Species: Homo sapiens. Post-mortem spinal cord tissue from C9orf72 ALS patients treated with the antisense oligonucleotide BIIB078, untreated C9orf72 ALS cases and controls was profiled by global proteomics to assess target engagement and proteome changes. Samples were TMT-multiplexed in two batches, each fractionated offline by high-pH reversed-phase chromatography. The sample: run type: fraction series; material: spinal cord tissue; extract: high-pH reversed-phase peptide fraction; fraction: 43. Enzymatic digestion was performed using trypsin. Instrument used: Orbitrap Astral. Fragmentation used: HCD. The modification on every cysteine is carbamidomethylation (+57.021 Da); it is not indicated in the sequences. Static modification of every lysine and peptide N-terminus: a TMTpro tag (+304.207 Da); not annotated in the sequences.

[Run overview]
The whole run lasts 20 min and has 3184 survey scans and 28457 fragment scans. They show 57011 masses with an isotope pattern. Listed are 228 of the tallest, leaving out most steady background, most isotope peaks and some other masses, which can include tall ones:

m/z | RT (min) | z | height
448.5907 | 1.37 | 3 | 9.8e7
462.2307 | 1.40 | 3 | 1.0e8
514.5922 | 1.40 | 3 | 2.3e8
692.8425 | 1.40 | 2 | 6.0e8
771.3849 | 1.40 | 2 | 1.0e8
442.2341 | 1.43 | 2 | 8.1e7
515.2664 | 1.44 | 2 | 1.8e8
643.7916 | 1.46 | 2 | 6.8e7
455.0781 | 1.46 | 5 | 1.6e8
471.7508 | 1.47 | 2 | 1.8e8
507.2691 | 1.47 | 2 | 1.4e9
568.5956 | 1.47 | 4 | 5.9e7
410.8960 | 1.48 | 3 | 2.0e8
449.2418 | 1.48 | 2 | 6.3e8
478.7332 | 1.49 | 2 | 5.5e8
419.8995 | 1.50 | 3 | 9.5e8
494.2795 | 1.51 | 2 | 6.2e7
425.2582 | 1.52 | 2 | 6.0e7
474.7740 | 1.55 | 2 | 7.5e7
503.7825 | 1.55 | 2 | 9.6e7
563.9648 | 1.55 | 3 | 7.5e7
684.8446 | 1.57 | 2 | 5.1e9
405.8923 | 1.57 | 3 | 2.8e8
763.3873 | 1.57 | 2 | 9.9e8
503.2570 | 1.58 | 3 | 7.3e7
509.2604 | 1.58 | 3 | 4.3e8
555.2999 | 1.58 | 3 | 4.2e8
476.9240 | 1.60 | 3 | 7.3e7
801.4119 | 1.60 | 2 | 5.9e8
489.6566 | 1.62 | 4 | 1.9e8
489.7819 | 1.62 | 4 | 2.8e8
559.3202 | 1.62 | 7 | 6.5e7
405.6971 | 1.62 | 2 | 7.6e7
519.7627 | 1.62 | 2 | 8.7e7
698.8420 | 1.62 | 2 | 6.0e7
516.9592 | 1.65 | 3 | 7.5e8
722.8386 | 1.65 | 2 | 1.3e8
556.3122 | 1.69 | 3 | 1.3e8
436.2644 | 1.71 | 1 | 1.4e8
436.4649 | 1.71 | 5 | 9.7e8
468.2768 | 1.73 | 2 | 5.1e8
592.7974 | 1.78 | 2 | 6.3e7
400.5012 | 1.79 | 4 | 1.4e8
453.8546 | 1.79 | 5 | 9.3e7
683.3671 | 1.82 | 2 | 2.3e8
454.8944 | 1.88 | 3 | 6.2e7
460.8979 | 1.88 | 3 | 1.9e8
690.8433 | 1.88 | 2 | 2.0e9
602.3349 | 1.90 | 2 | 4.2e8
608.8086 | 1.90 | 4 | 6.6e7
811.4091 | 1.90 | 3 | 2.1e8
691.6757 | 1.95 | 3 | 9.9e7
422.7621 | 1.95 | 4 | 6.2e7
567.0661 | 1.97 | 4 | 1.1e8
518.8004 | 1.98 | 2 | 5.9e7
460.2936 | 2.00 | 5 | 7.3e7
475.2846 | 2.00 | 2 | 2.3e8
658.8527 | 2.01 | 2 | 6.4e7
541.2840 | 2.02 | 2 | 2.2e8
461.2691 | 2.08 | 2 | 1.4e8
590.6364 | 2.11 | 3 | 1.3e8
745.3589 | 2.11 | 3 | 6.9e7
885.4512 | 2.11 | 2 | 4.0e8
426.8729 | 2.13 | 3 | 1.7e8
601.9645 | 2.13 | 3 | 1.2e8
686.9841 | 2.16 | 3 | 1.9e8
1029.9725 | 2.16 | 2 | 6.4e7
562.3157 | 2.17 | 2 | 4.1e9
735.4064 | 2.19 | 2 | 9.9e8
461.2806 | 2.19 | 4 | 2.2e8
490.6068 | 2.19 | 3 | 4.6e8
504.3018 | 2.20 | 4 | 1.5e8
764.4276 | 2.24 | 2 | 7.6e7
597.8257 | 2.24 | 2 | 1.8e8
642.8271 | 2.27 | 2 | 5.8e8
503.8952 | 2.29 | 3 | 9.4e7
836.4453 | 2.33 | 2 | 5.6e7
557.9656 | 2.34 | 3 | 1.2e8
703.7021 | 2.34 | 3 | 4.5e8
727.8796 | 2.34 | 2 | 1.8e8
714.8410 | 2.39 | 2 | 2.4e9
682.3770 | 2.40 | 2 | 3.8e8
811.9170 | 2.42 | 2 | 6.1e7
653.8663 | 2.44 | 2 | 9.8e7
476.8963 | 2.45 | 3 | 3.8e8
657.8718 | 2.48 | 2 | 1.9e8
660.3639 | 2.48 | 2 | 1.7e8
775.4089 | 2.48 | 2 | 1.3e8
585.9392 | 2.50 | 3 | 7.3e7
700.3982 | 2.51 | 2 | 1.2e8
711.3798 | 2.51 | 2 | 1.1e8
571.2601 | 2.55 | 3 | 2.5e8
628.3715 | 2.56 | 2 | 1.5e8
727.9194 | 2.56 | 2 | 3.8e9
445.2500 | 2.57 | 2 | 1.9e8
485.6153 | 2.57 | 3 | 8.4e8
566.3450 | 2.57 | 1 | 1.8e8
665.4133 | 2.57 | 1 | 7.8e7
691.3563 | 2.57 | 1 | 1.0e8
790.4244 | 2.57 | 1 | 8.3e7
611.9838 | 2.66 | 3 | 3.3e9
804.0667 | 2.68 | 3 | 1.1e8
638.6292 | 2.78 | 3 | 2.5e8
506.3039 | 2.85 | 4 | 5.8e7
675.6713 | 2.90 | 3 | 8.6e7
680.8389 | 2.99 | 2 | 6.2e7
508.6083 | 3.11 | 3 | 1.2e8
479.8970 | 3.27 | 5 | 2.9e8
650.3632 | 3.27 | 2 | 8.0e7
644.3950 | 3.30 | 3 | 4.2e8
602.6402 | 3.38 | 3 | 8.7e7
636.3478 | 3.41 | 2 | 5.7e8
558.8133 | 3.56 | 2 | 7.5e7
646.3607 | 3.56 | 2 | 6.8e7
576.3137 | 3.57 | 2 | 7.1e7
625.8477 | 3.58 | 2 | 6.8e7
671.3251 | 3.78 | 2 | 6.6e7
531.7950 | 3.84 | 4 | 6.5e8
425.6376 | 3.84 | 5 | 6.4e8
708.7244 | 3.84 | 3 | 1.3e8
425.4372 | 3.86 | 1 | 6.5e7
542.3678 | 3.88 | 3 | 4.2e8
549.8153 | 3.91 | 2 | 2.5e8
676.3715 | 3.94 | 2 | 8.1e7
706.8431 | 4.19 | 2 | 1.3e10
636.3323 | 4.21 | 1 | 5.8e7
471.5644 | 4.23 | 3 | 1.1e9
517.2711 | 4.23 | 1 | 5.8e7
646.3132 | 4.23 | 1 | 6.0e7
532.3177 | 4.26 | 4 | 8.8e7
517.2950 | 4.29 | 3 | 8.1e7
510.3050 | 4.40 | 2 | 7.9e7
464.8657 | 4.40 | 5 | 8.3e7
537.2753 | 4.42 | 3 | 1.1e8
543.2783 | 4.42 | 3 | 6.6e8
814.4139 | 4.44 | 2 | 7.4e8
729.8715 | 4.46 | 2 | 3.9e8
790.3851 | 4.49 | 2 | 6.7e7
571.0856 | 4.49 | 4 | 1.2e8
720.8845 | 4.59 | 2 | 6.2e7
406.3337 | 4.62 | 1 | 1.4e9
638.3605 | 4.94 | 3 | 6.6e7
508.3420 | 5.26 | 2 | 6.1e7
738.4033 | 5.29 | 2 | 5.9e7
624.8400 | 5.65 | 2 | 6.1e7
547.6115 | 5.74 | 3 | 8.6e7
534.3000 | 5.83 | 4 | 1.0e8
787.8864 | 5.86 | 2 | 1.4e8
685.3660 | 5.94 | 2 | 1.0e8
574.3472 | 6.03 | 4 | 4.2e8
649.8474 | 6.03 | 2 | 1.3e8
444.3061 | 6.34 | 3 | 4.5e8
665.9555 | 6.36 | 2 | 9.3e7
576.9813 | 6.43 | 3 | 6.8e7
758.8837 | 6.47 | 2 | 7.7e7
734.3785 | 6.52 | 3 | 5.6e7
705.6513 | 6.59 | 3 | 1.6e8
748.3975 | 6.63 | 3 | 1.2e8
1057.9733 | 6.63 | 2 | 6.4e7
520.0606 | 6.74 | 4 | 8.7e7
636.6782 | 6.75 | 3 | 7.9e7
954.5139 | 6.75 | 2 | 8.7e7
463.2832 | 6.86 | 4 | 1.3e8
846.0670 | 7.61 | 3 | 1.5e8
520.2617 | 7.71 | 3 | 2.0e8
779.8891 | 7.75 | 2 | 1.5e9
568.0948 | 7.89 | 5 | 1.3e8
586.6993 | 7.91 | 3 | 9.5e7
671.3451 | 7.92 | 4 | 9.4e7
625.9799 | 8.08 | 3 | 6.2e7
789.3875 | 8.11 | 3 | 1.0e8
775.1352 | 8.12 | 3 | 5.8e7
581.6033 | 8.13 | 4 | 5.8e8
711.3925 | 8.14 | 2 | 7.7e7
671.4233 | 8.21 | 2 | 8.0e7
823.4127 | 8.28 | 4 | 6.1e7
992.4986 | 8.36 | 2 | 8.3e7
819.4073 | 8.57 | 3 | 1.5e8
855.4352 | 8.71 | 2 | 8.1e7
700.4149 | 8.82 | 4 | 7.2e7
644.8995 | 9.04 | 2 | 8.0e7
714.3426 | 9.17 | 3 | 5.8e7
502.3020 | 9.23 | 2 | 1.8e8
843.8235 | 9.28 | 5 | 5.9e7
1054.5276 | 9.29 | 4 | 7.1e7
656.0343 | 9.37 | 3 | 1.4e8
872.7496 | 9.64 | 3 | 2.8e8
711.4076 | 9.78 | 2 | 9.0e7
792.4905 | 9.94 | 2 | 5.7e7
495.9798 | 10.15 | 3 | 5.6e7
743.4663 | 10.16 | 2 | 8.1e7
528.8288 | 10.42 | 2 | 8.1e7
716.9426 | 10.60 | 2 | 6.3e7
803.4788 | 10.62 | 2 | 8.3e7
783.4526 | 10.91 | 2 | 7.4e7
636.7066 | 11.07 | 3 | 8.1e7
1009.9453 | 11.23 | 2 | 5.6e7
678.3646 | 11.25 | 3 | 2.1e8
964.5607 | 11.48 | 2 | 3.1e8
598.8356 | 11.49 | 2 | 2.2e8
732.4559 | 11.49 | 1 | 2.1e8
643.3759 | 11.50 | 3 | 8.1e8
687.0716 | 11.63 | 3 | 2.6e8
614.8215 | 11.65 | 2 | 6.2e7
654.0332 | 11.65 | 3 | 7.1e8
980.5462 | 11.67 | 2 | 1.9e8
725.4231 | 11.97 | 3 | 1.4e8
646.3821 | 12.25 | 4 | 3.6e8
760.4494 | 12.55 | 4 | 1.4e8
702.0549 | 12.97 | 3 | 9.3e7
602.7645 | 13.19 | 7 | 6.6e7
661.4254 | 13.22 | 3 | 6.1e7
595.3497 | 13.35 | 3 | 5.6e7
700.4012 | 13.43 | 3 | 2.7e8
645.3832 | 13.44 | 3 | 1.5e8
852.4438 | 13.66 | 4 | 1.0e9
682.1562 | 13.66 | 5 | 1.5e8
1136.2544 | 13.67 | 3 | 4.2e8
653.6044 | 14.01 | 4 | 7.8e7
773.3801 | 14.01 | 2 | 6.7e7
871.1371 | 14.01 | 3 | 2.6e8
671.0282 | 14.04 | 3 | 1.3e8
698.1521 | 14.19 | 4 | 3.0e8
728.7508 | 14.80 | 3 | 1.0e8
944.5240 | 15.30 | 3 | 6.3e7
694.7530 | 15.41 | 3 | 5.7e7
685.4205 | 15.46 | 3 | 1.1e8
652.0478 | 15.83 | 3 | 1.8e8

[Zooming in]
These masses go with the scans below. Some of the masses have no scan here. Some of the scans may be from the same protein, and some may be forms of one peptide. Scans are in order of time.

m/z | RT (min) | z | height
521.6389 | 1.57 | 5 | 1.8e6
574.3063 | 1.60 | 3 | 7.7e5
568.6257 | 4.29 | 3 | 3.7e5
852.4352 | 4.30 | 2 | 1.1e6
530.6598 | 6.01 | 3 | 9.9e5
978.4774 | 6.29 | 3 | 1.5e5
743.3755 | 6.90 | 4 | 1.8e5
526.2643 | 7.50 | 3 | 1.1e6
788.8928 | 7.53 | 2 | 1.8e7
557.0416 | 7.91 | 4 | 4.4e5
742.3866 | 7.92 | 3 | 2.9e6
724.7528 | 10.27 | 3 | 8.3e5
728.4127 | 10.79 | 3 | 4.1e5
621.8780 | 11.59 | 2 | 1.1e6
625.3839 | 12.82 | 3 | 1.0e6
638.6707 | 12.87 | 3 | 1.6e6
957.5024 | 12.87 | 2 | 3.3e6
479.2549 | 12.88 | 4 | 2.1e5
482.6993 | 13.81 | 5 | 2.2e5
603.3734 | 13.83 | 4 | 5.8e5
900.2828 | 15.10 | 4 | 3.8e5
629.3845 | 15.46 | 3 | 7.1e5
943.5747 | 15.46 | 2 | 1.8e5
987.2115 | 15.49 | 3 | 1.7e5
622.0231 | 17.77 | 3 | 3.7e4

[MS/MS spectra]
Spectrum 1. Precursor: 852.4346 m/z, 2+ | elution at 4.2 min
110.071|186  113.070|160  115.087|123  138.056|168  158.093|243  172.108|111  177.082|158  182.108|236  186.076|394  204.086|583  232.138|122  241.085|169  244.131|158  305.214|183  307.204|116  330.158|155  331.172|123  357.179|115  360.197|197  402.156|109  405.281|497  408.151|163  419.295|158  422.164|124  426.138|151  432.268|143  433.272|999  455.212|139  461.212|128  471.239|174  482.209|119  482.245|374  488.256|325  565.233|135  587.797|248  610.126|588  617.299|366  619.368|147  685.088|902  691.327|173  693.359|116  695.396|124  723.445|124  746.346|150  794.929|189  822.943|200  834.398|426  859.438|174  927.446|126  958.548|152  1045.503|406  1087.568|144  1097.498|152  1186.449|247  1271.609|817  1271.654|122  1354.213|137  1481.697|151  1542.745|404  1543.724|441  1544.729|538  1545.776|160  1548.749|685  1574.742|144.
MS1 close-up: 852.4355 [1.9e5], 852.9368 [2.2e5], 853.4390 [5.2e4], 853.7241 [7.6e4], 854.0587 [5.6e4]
Fragment assignments: y2 +GR = 232.138; y3 +Q = 360.197; y4 +Q = 488.256; y5 +E = 617.299; y6 +E = 746.346; y7 +L = 859.438; y8 +W = 1045.503; y10 +PE = 1271.609; b1 +Q = 433.272; b6 = 1087.568; y1-NH3 = 158.093; y4-NH3 = 471.239; a1 = 405.281; whole tag = 305.214
First choice: QPEWLEEQQGR
Confidence: confident
Protein: Nuclear mitotic apparatus protein 1 (NUMA1, Q14980)

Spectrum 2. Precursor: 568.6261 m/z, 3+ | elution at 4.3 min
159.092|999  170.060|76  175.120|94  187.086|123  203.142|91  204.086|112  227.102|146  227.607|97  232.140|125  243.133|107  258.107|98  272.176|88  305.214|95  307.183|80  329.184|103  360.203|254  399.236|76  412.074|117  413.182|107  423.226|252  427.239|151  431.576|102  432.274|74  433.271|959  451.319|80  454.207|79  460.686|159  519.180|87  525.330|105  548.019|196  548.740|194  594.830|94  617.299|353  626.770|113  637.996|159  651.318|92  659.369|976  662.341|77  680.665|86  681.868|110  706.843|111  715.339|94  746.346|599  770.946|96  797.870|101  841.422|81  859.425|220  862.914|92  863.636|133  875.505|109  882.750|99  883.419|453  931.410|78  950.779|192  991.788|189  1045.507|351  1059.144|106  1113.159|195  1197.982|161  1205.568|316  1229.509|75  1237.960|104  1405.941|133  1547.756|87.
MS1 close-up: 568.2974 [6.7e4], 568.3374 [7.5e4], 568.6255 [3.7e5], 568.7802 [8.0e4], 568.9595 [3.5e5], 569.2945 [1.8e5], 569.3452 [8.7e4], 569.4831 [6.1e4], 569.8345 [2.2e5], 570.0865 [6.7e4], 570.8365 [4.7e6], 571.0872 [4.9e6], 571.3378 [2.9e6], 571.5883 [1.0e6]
The same neutral mass as scan 1, at another charge and at about the same time. Recurring here: that scan's b1, y2, y3, y5, y6, y7 and y8.
Fragment assignments: y1 +R = 175.120; y2 +G = 232.140; y3 +Q = 360.203; y5 +EQ = 617.299; y6 +E = 746.346; y7 +L = 859.425; y8 +W = 1045.507; b1 +Q = 433.271; b3 +PE = 659.369; y7-H2O = 841.422; int(PE) = 227.102; int(LE) = 243.133; int(EQ) = 258.107; int(PEW) = 413.182; immonium W = 159.092; whole tag = 305.214
First choice: QPEWLEEQQGR
Confidence: confident
Protein: Nuclear mitotic apparatus protein 1 (NUMA1, Q14980)

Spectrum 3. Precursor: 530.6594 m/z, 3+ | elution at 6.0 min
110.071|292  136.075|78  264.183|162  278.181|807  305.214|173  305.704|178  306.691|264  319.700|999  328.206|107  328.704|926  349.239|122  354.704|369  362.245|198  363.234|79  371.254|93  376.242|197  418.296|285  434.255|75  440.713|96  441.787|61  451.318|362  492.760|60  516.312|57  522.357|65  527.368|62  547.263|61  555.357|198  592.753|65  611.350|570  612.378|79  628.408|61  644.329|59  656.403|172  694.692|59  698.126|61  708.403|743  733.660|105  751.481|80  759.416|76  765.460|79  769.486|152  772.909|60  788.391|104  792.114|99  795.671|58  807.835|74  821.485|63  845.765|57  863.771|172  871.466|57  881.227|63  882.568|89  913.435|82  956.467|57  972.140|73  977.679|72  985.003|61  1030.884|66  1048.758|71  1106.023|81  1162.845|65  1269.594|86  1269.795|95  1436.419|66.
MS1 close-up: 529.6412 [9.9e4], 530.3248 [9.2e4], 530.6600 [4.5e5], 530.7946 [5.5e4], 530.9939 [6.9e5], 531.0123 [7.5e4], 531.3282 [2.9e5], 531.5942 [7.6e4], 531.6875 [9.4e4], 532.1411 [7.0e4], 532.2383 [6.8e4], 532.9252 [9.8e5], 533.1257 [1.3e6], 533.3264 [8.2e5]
Fragment assignments: y1 +K = 451.318; y2 +C = 611.350; y3 +P = 708.403; y3++ = 354.704; y4 +I = 821.485; b1 +L = 418.296; b2 +H = 555.357; b2++ = 278.181; b3 +T = 656.403; b3++ = 328.704; b4 +L = 769.486; b5 +I = 882.568; b5++ = 441.787; b3-H2O++ = 319.700; b4-H2O = 751.481; b4-H2O++ = 376.242; a2 = 527.368; a3 = 628.408; immonium H = 110.071; whole tag = 305.214
First choice: LHTLIPCK
Confidence: confident
Protein: Mitofusin-1 (MFN1, Q8IWA4)

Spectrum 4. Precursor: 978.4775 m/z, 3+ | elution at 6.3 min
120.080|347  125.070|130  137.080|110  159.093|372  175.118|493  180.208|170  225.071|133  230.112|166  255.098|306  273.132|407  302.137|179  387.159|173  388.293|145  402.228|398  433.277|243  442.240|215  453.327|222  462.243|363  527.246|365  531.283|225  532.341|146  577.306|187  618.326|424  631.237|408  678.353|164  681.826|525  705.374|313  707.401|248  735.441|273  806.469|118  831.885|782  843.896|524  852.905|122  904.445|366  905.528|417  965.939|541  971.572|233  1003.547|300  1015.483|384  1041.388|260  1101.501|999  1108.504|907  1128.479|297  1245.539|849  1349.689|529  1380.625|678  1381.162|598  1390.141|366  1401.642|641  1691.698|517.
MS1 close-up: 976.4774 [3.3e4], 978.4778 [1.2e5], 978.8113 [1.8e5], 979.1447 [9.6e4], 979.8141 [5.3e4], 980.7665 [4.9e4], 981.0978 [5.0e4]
Fragment assignments: y1 +R = 175.118; y5 = 577.306; y6 +T = 678.353; y8 +PE = 904.445; y17++ = 965.939; y20++ +GEV = 1108.504; b1 +Q = 433.277; b2 +V = 532.341; b6 = 1003.547; b15++ = 1015.483; y4-H2O = 462.243; y15-H2O++ = 843.896; immonium W = 159.093
First choice: QVWGEVPEPSDRSEEPETPAAYR
Confidence: probable
Protein: Ubiquinol-cytochrome c reductase complex assembly factor 4 (UQCC4, Q4G0I0)

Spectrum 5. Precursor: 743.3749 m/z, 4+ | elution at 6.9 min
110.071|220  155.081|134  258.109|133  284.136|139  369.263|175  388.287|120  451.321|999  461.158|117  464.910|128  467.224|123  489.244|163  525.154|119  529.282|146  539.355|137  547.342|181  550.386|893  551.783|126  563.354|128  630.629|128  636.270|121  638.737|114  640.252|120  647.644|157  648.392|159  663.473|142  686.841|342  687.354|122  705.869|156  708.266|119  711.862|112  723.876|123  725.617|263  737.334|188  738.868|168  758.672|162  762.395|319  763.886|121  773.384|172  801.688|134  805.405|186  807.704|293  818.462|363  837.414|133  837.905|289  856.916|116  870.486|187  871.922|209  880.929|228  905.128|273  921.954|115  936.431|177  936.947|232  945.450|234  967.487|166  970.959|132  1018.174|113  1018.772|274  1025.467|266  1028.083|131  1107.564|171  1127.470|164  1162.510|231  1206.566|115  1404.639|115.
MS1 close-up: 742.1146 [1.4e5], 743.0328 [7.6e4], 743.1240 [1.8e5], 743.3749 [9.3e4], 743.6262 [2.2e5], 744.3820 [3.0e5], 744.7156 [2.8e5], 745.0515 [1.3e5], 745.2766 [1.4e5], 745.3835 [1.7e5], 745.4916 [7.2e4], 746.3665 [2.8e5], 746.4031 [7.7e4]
Fragment assignments: y1 +K = 451.321; y2 +V = 550.386; y3 +L = 663.473; y14++ = 967.487; b2 +EL = 547.342; b5 +AEA = 818.462; b8 +M(ox)AA = 1107.564; b10++ +QH = 686.841; b13++ +TAE = 837.414; b14++ +S = 880.929; b15++ +E = 945.450; b16++ +C = 1025.467; b12-H2O++ = 763.886; b14-H2O++ = 871.922; precursor-NH3++++ = 738.868; int(EQ) = 258.109; immonium H = 110.071
First choice: ELAEAM(ox)AAQHTAESECEQLVK selected as M+1
Confidence: confident
Protein: Nuclear mitotic apparatus protein 1 (NUMA1, Q14980)

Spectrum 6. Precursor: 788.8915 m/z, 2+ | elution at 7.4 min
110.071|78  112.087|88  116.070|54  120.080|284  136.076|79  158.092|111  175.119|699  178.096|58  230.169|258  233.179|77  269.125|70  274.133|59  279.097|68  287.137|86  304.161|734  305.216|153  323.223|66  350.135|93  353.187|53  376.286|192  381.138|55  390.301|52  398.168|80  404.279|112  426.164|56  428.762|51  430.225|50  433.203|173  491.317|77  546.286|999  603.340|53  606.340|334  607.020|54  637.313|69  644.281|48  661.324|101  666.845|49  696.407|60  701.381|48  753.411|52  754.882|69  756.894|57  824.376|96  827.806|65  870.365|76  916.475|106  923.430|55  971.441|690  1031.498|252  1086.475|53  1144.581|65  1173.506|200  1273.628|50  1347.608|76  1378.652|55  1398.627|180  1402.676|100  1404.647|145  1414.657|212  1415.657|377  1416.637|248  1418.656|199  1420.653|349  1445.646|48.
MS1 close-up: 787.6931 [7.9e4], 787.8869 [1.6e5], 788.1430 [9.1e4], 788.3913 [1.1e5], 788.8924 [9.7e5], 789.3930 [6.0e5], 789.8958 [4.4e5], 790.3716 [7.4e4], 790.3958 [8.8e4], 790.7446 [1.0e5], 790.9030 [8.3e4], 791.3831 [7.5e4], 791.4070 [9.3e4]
Fragment assignments: y1 +R = 175.119; y2 +E = 304.161; y3 +E = 433.203; y4 +I = 546.286; y5 +D = 661.324; y6 +Y = 824.376; y7 +F = 971.441; y8 +D = 1086.475; y9 +S = 1173.506; b1 +V = 404.279; b2 +S = 491.317; b3 +D = 606.340; b4 +F = 753.411; b5 +Y = 916.475; b6 +D = 1031.498; b7 +I = 1144.581; b8 +E = 1273.628; b9 +E = 1402.676; y1-NH3 = 158.092; y2-NH3 = 287.137; y5-NH3 = 644.281; a1 = 376.286; int(YD) = 279.097; int(SDF) = 350.135; int(DFY) = 426.164; immonium R-NH3 = 112.087; immonium F = 120.080; immonium Y = 136.076; whole tag = 305.216
First choice: VSDFYDIEER
Confidence: confident
Protein: Myosin light chain kinase, smooth muscle (MYLK, Q15746)

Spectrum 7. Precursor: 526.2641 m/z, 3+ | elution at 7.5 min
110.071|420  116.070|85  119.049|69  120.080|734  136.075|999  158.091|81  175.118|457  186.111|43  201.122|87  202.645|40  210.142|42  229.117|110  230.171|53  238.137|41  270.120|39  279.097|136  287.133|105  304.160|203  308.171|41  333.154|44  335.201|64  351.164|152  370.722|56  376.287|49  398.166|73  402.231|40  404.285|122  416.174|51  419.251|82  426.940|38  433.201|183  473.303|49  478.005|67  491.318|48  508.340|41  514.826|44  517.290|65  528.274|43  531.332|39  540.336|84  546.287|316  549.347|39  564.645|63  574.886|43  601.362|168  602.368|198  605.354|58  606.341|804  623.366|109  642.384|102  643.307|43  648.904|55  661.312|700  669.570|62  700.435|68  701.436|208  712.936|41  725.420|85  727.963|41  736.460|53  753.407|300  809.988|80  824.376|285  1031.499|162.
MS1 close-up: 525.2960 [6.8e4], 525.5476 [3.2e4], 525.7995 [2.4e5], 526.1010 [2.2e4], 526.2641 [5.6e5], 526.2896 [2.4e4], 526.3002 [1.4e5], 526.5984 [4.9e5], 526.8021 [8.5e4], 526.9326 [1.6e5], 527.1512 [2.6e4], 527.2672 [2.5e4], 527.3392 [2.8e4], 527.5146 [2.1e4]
The same neutral mass as scan 6, at another charge and at about the same time. Recurring here: scan 6's b4, b6, y1, y2, y3, y4, y5 and y6.
Fragment assignments: y1 +R = 175.118; y2 +E = 304.160; y3 +E = 433.201; y4 +I = 546.287; y5 +D = 661.312; y6 +Y = 824.376; b1 +V = 404.285; b2 +S = 491.318; b3 +D = 606.341; b4 +F = 753.407; b6 +YD = 1031.499; y1-NH3 = 158.091; y2-NH3 = 287.133; y3-NH3 = 416.174; y4-H2O = 528.274; y5-H2O = 643.307; b2-H2O = 473.303; a1 = 376.287; int(DI-CO) = 201.122; int(DI) = 229.117; int(YD) = 279.097; immonium F = 120.080; immonium Y = 136.075
First choice: VSDFYDIEER
Confidence: confident
Protein: Myosin light chain kinase, smooth muscle (MYLK, Q15746)

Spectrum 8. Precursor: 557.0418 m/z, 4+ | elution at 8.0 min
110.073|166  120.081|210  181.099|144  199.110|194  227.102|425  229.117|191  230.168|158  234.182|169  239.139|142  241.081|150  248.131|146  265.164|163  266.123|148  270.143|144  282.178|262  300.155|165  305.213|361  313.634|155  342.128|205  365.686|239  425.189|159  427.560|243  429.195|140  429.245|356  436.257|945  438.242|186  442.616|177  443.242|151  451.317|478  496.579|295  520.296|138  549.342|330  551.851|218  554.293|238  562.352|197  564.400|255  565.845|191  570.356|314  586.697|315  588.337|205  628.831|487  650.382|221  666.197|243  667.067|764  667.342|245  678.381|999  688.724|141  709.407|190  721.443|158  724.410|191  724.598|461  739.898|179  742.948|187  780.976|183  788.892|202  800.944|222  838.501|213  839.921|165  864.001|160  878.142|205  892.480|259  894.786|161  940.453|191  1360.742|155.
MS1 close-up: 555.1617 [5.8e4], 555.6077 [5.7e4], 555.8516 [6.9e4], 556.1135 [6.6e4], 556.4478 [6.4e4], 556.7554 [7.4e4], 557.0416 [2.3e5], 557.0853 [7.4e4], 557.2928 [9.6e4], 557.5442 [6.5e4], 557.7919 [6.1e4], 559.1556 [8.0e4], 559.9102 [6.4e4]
Fragment assignments: y1 +K = 451.317; y3 +EE = 709.407; y7++ = 554.293; y9++ +PE = 667.342; b1 +M = 436.257; b2 +I = 549.342; b3 +E = 678.381; b5 +VD = 892.480; y2-H2O = 562.352; a3 = 650.382; int(APT) = 270.143; int(DPE) = 342.128; whole tag = 305.213
First choice: MIEVDPEAPTEEEK
Confidence: confident
Protein: Inositol-trisphosphate 3-kinase B (ITPKB, P27987)

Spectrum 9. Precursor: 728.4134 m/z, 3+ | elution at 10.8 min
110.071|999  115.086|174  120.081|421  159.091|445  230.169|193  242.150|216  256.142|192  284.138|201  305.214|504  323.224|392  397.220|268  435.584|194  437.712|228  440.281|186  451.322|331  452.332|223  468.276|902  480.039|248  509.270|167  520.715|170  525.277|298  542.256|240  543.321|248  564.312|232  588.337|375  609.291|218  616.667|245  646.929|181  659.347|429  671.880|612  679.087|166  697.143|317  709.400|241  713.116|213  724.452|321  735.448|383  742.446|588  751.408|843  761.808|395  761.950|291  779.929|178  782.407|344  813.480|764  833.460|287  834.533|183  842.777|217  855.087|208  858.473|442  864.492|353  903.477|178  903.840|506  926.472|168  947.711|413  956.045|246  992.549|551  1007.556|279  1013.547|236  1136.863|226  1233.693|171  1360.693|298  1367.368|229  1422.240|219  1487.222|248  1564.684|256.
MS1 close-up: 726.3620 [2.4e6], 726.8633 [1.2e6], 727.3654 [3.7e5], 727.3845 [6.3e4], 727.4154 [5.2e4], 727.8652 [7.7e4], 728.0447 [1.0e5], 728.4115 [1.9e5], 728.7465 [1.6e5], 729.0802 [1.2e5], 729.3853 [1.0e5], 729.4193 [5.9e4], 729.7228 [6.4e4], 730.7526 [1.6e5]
Fragment assignments: y1 +K = 451.322; y4 +GSF = 742.446; y5 +A = 813.480; y7 +GH = 1007.556; y13++ = 858.473; b1 +Y = 468.276; b3 +PW = 751.408; b4 +I = 864.492; b5 +Q = 992.549; b8 +LAG = 1233.693; a1 = 440.281; int(LAG) = 242.150; int(PWI) = 397.220; int(PWIQ) = 525.277; int(PWIQLA) = 709.400; immonium H = 110.071; immonium F = 120.081; immonium W = 159.091; whole tag = 305.214
First choice: YPWIQLAGHAGSFK
Confidence: confident
Protein: Inositol-trisphosphate 3-kinase B (ITPKB, P27987)

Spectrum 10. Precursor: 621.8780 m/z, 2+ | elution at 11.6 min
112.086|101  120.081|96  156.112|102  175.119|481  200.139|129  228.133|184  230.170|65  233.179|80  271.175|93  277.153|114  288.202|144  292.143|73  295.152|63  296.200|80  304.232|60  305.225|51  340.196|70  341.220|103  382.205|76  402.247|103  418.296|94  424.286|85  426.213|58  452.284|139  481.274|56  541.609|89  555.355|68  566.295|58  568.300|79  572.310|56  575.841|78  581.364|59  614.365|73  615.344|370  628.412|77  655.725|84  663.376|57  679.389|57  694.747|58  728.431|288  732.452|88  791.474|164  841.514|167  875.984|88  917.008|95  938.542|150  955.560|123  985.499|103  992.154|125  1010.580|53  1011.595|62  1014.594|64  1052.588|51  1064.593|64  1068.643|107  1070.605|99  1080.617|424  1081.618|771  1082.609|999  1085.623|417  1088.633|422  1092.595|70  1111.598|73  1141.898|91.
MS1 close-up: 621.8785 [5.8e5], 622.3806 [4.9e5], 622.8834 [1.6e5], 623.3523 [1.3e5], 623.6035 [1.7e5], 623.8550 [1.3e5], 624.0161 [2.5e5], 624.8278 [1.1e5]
Fragment assignments: y1 +R = 175.119; y2 +I = 288.202; y3 +N = 402.247; y5 +LL = 628.412; y6 +Y = 791.474; b1 +F = 452.284; b2 +Y = 615.344; b3 +L = 728.431; b4 +L = 841.514; b5 +N = 955.560; b6 +I = 1068.643; y2-NH3 = 271.175; b5-NH3 = 938.542; a1 = 424.286; int(LLN) = 341.220; immonium R-NH3 = 112.086; immonium F = 120.081
First choice: FYLLNIR
Confidence: confident
Protein: Protein wntless homolog (WLS, Q5T9L3)

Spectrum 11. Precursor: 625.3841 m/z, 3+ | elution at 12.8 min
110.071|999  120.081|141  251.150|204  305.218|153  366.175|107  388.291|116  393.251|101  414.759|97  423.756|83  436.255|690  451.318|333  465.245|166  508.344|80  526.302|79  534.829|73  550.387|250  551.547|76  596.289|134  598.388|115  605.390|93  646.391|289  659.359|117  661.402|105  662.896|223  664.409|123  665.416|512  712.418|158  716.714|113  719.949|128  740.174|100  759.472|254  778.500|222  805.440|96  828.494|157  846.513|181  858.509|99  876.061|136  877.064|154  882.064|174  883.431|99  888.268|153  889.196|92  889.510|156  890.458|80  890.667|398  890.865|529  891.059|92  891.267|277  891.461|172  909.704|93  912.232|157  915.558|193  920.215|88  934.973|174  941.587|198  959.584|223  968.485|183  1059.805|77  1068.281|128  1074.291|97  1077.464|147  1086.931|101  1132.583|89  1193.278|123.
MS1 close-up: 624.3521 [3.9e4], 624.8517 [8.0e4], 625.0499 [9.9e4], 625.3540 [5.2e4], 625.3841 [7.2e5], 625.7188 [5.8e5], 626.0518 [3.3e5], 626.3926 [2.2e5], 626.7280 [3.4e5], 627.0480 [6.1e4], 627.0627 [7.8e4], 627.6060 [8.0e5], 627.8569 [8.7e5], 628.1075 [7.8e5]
Fragment assignments: y1 +K = 451.318; y2 +V = 550.387; y3 +D = 665.416; y4 +L = 778.500; y5 +H = 915.558; y10++ = 719.949; b1 +M = 436.255; b3 +PL = 646.391; b4 +L = 759.472; b5 +S = 846.513; b6 +L = 959.584; b10++ = 712.418; b5-H2O = 828.494; b6-H2O = 941.587; int(LH) = 251.150; int(HLD) = 366.175; int(HLDV) = 465.245; int(PLLSLH) = 661.402; immonium H = 110.071
First choice: MPLLSLHLDVK
Confidence: confident
Protein: COMM domain-containing protein 8 (COMMD8, Q9NX08)

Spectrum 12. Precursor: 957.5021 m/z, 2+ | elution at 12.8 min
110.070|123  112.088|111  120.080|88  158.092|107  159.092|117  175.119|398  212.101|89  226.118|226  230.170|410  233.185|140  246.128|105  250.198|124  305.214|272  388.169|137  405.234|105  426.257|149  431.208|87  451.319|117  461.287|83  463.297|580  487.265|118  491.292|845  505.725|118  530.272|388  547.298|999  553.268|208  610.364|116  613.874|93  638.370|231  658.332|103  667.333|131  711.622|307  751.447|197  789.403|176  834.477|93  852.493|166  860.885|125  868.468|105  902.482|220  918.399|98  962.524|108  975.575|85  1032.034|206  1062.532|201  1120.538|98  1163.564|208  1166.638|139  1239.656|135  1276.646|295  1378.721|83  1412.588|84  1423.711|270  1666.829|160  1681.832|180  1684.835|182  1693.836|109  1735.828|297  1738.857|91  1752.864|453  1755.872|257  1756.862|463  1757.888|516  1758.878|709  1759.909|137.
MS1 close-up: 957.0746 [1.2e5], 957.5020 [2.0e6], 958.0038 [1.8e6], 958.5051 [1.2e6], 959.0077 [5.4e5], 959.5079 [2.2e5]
Fragment assignments: y1 +R = 175.119; y4 +PQF = 547.298; y6 +NQ = 789.403; y7 +I = 902.482; y9 +TC = 1163.564; y10 +L = 1276.646; y11 +F = 1423.711; b1 +W = 491.292; b2 +F = 638.370; b3 +L = 751.447; b4 +T = 852.493; b7 +CIN = 1239.656; y1-NH3 = 158.092; y4-NH3 = 530.272; y5-NH3 = 658.332; b4-H2O = 834.477; a1 = 463.297; a2 = 610.364; int(QP) = 226.118; immonium R-NH3 = 112.088; immonium F = 120.080; immonium W = 159.092; whole tag = 305.214
First choice: WFLTCINQPQFR
Confidence: confident
Protein: Elongation factor 1-gamma (EEF1G, P26641)

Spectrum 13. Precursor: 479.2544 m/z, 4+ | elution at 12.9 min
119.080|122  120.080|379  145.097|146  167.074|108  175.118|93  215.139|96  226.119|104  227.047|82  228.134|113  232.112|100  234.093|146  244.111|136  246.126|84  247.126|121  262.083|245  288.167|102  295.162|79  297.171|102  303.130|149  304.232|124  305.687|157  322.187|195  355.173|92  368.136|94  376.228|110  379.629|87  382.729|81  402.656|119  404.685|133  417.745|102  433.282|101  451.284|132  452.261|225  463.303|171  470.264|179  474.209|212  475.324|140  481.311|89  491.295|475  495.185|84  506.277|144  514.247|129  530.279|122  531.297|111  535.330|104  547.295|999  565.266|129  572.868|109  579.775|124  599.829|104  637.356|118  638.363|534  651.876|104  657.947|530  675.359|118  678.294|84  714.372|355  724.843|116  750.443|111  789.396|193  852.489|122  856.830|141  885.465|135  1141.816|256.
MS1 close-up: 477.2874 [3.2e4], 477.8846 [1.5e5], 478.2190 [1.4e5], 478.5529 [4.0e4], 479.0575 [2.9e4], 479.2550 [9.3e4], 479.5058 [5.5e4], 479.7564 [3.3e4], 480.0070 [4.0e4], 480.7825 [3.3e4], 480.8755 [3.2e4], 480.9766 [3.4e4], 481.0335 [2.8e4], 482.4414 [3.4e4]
The same neutral mass as scan 12, in a different charge state and at about the same time. The peaks in common include scan 12's b1, b2, b4, y1, y4 and y6.
Fragment assignments: y1 +R = 175.118; y2 +F = 322.187; y4 +PQ = 547.295; y5 +Q = 675.359; y6 +N = 789.396; b1 +W = 491.295; b2 +F = 638.363; b4 +LT = 852.489; y4-NH3 = 530.279; y7-NH3 = 885.465; a1 = 463.303; immonium F = 120.080
First choice: WFLTCINQPQFR
Confidence: confident
Protein: Elongation factor 1-gamma (EEF1G, P26641)

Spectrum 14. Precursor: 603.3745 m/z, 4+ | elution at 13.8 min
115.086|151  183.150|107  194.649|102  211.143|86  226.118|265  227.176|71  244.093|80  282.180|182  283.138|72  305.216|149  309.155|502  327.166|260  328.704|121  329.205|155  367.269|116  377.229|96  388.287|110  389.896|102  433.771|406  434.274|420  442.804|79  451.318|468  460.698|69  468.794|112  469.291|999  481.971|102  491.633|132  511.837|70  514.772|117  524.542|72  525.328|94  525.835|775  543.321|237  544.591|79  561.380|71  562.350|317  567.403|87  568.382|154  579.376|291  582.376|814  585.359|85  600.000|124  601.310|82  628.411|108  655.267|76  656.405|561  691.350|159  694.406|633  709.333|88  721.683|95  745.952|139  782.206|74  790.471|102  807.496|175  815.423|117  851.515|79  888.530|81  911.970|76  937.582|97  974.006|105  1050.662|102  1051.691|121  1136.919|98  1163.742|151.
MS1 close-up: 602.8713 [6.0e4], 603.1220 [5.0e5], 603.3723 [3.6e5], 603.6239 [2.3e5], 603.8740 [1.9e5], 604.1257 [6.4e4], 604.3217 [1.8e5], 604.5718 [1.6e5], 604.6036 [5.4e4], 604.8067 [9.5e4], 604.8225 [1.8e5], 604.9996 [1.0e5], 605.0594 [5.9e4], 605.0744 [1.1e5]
Fragment assignments: y1 +K = 451.318; y2 +Q = 579.376; y3 +D = 694.406; y4 +L = 807.496; b2 +TH = 543.321; b3 +L = 656.405; b3++ = 328.704; b4++ +P = 377.229; b5++ +L = 433.771; b6 +A = 937.582; b6++ = 469.291; b7 +L = 1050.662; b7++ = 525.835; b8 +L = 1163.742; b8++ = 582.376; y2-NH3 = 562.350; y4-NH3 = 790.471; a3 = 628.411; int(LP-CO) = 183.150; int(LP) = 211.143; int(PQ) = 226.118; int(LL) = 227.176; int(DQ) = 244.093; int(PLA) = 282.180; int(PQT-H2O) = 309.155; int(PQT) = 327.166; whole tag = 305.216; b3++ isotope = 329.205; b5++ isotope = 434.274
First choice: THLPLALLPQTLLDQK selected as M+1
Confidence: confident
Protein: Sulfotransferase 1A1 (SULT1A1, P50225) (or a close relative)

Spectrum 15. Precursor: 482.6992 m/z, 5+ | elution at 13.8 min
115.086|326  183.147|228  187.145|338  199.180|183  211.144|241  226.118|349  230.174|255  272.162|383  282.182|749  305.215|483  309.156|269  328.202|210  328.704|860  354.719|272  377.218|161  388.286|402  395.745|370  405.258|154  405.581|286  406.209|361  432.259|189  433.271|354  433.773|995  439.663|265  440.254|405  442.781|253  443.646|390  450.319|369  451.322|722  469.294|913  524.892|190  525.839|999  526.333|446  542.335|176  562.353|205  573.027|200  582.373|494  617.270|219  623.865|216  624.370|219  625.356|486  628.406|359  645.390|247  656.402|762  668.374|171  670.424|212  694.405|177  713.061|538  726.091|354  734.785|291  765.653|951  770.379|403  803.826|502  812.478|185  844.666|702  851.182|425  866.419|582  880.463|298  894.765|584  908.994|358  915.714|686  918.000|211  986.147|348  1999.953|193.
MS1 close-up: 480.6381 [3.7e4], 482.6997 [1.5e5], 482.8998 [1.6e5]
Fragment assignments: y1 +K = 451.322; y3 +DQ = 694.405; y8++ = 623.865; b2++ +TH = 272.162; b3 +L = 656.402; b3++ = 328.704; b5++ +PL = 433.773; b6++ +A = 469.294; b7++ +L = 525.839; b8++ +L = 582.373; y2-NH3 = 562.353; a3 = 628.406; precursor+++ = 803.826; int(PLA) = 282.182; whole tag = 305.215; y8++ isotope = 624.370
First choice: THLPLALLPQTLLDQK
Confidence: confident
Protein: Sulfotransferase 1A1 (SULT1A1, P50225) (or a close relative)

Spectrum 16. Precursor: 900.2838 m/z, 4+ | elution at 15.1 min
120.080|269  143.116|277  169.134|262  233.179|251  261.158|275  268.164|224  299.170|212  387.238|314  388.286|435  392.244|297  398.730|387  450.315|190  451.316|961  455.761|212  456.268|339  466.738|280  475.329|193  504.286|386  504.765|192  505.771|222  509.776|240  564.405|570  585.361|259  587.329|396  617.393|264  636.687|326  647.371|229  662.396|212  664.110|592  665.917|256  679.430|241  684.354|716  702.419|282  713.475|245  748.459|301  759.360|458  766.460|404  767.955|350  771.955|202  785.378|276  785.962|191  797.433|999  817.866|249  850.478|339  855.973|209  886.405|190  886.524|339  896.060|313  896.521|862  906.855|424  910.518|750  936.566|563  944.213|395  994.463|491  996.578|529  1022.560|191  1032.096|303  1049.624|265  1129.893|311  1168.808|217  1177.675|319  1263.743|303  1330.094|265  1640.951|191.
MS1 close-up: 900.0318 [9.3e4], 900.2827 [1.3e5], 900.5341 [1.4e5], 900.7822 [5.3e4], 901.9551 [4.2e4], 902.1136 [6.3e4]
Fragment assignments: y1 +K = 451.316; y2 +L = 564.405; y3 +D = 679.430; y4 +S = 766.460; y6 +GL = 936.566; y11++ = 767.955; y20+++ = 896.521; b1 +S = 392.244; b3 +EY = 684.354; b4 +L = 797.433; b5 +L = 910.518; b8 +PVA = 1177.675; b13++ = 996.578; b14++ +A = 1032.096; y3-NH3 = 662.396; y4-H2O = 748.459; int(PVA) = 268.164; int(LQG) = 299.170; int(PSK) = 617.393; int(PSKPTA) = 886.524; immonium F = 120.080
First choice: SEYLLPVAPSKPTAPIFLQGLSDLK selected as M+1
Confidence: confident
Protein: Myosin light chain kinase, smooth muscle (MYLK, Q15746)

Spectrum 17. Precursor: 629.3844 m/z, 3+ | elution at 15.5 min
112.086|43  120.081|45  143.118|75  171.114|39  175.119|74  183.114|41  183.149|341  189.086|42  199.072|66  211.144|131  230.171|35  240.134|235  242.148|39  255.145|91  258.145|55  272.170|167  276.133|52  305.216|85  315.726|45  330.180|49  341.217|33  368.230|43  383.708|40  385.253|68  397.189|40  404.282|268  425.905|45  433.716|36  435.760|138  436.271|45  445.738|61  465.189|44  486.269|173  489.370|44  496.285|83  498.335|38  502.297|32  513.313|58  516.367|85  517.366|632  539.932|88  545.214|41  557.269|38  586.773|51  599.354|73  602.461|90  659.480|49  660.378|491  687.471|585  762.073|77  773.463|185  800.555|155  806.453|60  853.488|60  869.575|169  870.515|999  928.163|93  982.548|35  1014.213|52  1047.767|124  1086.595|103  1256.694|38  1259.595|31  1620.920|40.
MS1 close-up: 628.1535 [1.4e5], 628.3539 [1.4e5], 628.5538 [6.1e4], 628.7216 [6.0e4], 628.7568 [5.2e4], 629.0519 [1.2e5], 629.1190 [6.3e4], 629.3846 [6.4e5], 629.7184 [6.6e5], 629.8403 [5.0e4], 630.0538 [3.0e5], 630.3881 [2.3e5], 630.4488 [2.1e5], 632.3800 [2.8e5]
Fragment assignments: y1 +R = 175.119; y2 +P = 272.170; y3 +L = 385.253; y4 +Q = 513.313; y5 +F = 660.378; y6 +I = 773.463; y7 +P = 870.515; y7++ = 435.760; y9 +SE = 1086.595; y11 +GL = 1256.694; b1 +V = 404.282; b2 +L = 517.366; b4 +LG = 687.471; b5 +L = 800.555; y2-NH3 = 255.145; y3-NH3 = 368.230; y4-NH3 = 496.285; y7-NH3 = 853.488; b6-H2O = 869.575; a2 = 489.370; a3 = 602.461; a4 = 659.480; int(LG-CO) = 143.118; int(LG) = 171.114; int(PI-CO) = 183.149; int(PI) = 211.144; int(GLS-H2O) = 240.134; int(QL) = 242.148; int(GLS) = 258.145; int(FQ) = 276.133; int(PIFQ) = 486.269; int(IFQL) = 502.297; int(PIFQL) = 599.354; immonium R-NH3 = 112.086; immonium F = 120.081; whole tag = 305.216
First choice: VLLGLSEPIFQLPR
Confidence: confident
Protein: Mitofusin-1 (MFN1, Q8IWA4)

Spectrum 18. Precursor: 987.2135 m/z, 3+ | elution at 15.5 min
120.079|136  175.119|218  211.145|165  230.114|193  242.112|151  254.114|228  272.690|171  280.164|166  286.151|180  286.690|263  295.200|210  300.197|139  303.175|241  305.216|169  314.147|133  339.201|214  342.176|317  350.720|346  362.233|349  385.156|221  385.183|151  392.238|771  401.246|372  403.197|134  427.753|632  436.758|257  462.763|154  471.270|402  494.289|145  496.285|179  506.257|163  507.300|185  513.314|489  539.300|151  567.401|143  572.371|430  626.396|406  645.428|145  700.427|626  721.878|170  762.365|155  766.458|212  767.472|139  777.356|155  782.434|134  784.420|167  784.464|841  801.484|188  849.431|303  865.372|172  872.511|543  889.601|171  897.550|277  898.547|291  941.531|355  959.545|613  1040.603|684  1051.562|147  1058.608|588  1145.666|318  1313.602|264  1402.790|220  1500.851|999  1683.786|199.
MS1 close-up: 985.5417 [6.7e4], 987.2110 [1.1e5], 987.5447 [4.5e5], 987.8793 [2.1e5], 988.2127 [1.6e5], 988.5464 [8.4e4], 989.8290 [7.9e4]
Fragment assignments: y1 +R = 175.119; y3 +GA = 303.175; y5 +PI = 513.314; y6 +L = 626.396; y8 +GT = 784.464; y9 +L = 897.550; y14 = 1402.790; b1 +G = 362.233; b3 +PL = 572.371; b4 +Q = 700.427; b5 +T = 801.484; b6 +A = 872.511; b7 +S = 959.545; b8 +V = 1058.608; y3-NH3 = 286.151; y5-NH3 = 496.285; y8-H2O = 766.458; b7-H2O = 941.531; b8-H2O = 1040.603; int(PL) = 211.145; int(QT) = 230.114; int(PLQ) = 339.201; int(PFSA) = 403.197; immonium F = 120.079; y9 isotope = 898.547
First choice: GPLQTASVSPSMPFSASLLGTLPIGAR
Confidence: confident
Protein: Zinc finger CCCH domain-containing protein 7A (ZC3H7A, Q8IWR0)

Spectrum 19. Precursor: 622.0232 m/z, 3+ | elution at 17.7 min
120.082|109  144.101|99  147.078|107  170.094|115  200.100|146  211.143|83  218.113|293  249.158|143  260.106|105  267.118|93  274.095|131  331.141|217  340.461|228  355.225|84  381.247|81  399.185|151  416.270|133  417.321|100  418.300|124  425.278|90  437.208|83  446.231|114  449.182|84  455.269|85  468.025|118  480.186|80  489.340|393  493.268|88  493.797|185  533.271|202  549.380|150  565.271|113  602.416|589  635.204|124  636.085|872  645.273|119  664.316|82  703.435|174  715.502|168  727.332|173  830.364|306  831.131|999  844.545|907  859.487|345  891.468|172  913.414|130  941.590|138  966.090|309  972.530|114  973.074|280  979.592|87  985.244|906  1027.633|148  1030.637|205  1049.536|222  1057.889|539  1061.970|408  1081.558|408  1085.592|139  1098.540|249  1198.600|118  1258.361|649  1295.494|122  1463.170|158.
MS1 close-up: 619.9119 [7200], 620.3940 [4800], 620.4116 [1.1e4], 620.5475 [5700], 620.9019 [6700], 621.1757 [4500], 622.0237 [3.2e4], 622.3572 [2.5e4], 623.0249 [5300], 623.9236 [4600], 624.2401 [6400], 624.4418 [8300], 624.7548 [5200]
Fragment assignments: y1 +Q = 147.078; y2 +A = 218.113; b1 +I = 418.300; b2 +A = 489.340; b3 +L = 602.416; b4 +L = 715.502; b5 +E = 844.545; b6 +P = 941.590
First choice: IALLEPLLGYMQAQ
Confidence: confident
Protein: DCC-interacting protein 13-alpha (APPL1, Q9UKG1)

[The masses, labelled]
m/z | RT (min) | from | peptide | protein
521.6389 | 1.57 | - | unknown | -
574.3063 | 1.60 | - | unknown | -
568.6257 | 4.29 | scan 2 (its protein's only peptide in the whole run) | QPEWLEEQQGR | NUMA1 (rests on one peptide)
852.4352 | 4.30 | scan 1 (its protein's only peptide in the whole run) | QPEWLEEQQGR | NUMA1 (rests on one peptide)
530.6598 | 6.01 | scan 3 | LHTLIPCK | MFN1
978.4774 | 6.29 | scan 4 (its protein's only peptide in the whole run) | QVWGEVPEPSDRSEEPETPAAYR | UQCC4 (rests on one peptide)
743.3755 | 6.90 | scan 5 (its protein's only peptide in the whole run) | ELAEAM(ox)AAQHTAESECEQLVK selected as M+1 | NUMA1 (rests on one peptide)
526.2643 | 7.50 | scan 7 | VSDFYDIEER | MYLK
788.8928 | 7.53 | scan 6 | VSDFYDIEER | MYLK
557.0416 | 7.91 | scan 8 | MIEVDPEAPTEEEK | ITPKB
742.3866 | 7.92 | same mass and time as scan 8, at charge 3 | MIEVDPEAPTEEEK | ITPKB
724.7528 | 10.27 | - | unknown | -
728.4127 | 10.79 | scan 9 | YPWIQLAGHAGSFK | ITPKB
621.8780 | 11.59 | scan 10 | FYLLNIR | WLS
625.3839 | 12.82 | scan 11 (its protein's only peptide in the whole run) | MPLLSLHLDVK | COMMD8 (rests on one peptide)
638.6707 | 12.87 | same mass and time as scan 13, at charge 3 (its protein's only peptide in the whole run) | WFLTCINQPQFR | EEF1G (rests on one peptide)
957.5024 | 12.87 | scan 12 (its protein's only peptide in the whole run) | WFLTCINQPQFR | EEF1G (rests on one peptide)
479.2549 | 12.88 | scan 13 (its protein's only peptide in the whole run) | WFLTCINQPQFR | EEF1G (rests on one peptide)
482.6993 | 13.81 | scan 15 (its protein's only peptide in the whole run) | THLPLALLPQTLLDQK | SULT1A1 (or a close relative) (rests on one peptide)
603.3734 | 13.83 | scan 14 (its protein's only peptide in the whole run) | THLPLALLPQTLLDQK selected as M+1 | SULT1A1 (or a close relative) (rests on one peptide)
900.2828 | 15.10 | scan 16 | SEYLLPVAPSKPTAPIFLQGLSDLK selected as M+1 | MYLK
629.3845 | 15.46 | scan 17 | VLLGLSEPIFQLPR | MFN1
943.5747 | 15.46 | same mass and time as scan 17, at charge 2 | VLLGLSEPIFQLPR | MFN1
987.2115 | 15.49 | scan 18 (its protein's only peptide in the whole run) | GPLQTASVSPSMPFSASLLGTLPIGAR | ZC3H7A (rests on one peptide)
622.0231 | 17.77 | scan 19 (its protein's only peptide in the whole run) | IALLEPLLGYMQAQ | APPL1 (rests on one peptide)

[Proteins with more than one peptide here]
- Scans 1, 2 and 5: 2 peptides of Nuclear mitotic apparatus protein 1 (NUMA1, Q14980). These scans cover residues 788-808 and 948-958 of its 2115 residues.
- Scans 3 and 17: 2 peptides of Mitofusin-1 (MFN1, Q8IWA4). These scans cover residues 492-499 and 544-557 of its 741 residues.
- Scans 6, 7 and 16: 2 peptides of Myosin light chain kinase, smooth muscle (MYLK, Q15746). These scans cover residues 609-633 and 1460-1469 of its 1914 residues.
- Scans 8 and 9: 2 peptides of Inositol-trisphosphate 3-kinase B (ITPKB, P27987). These scans cover residues 668-681 and 773-786 of its 946 residues.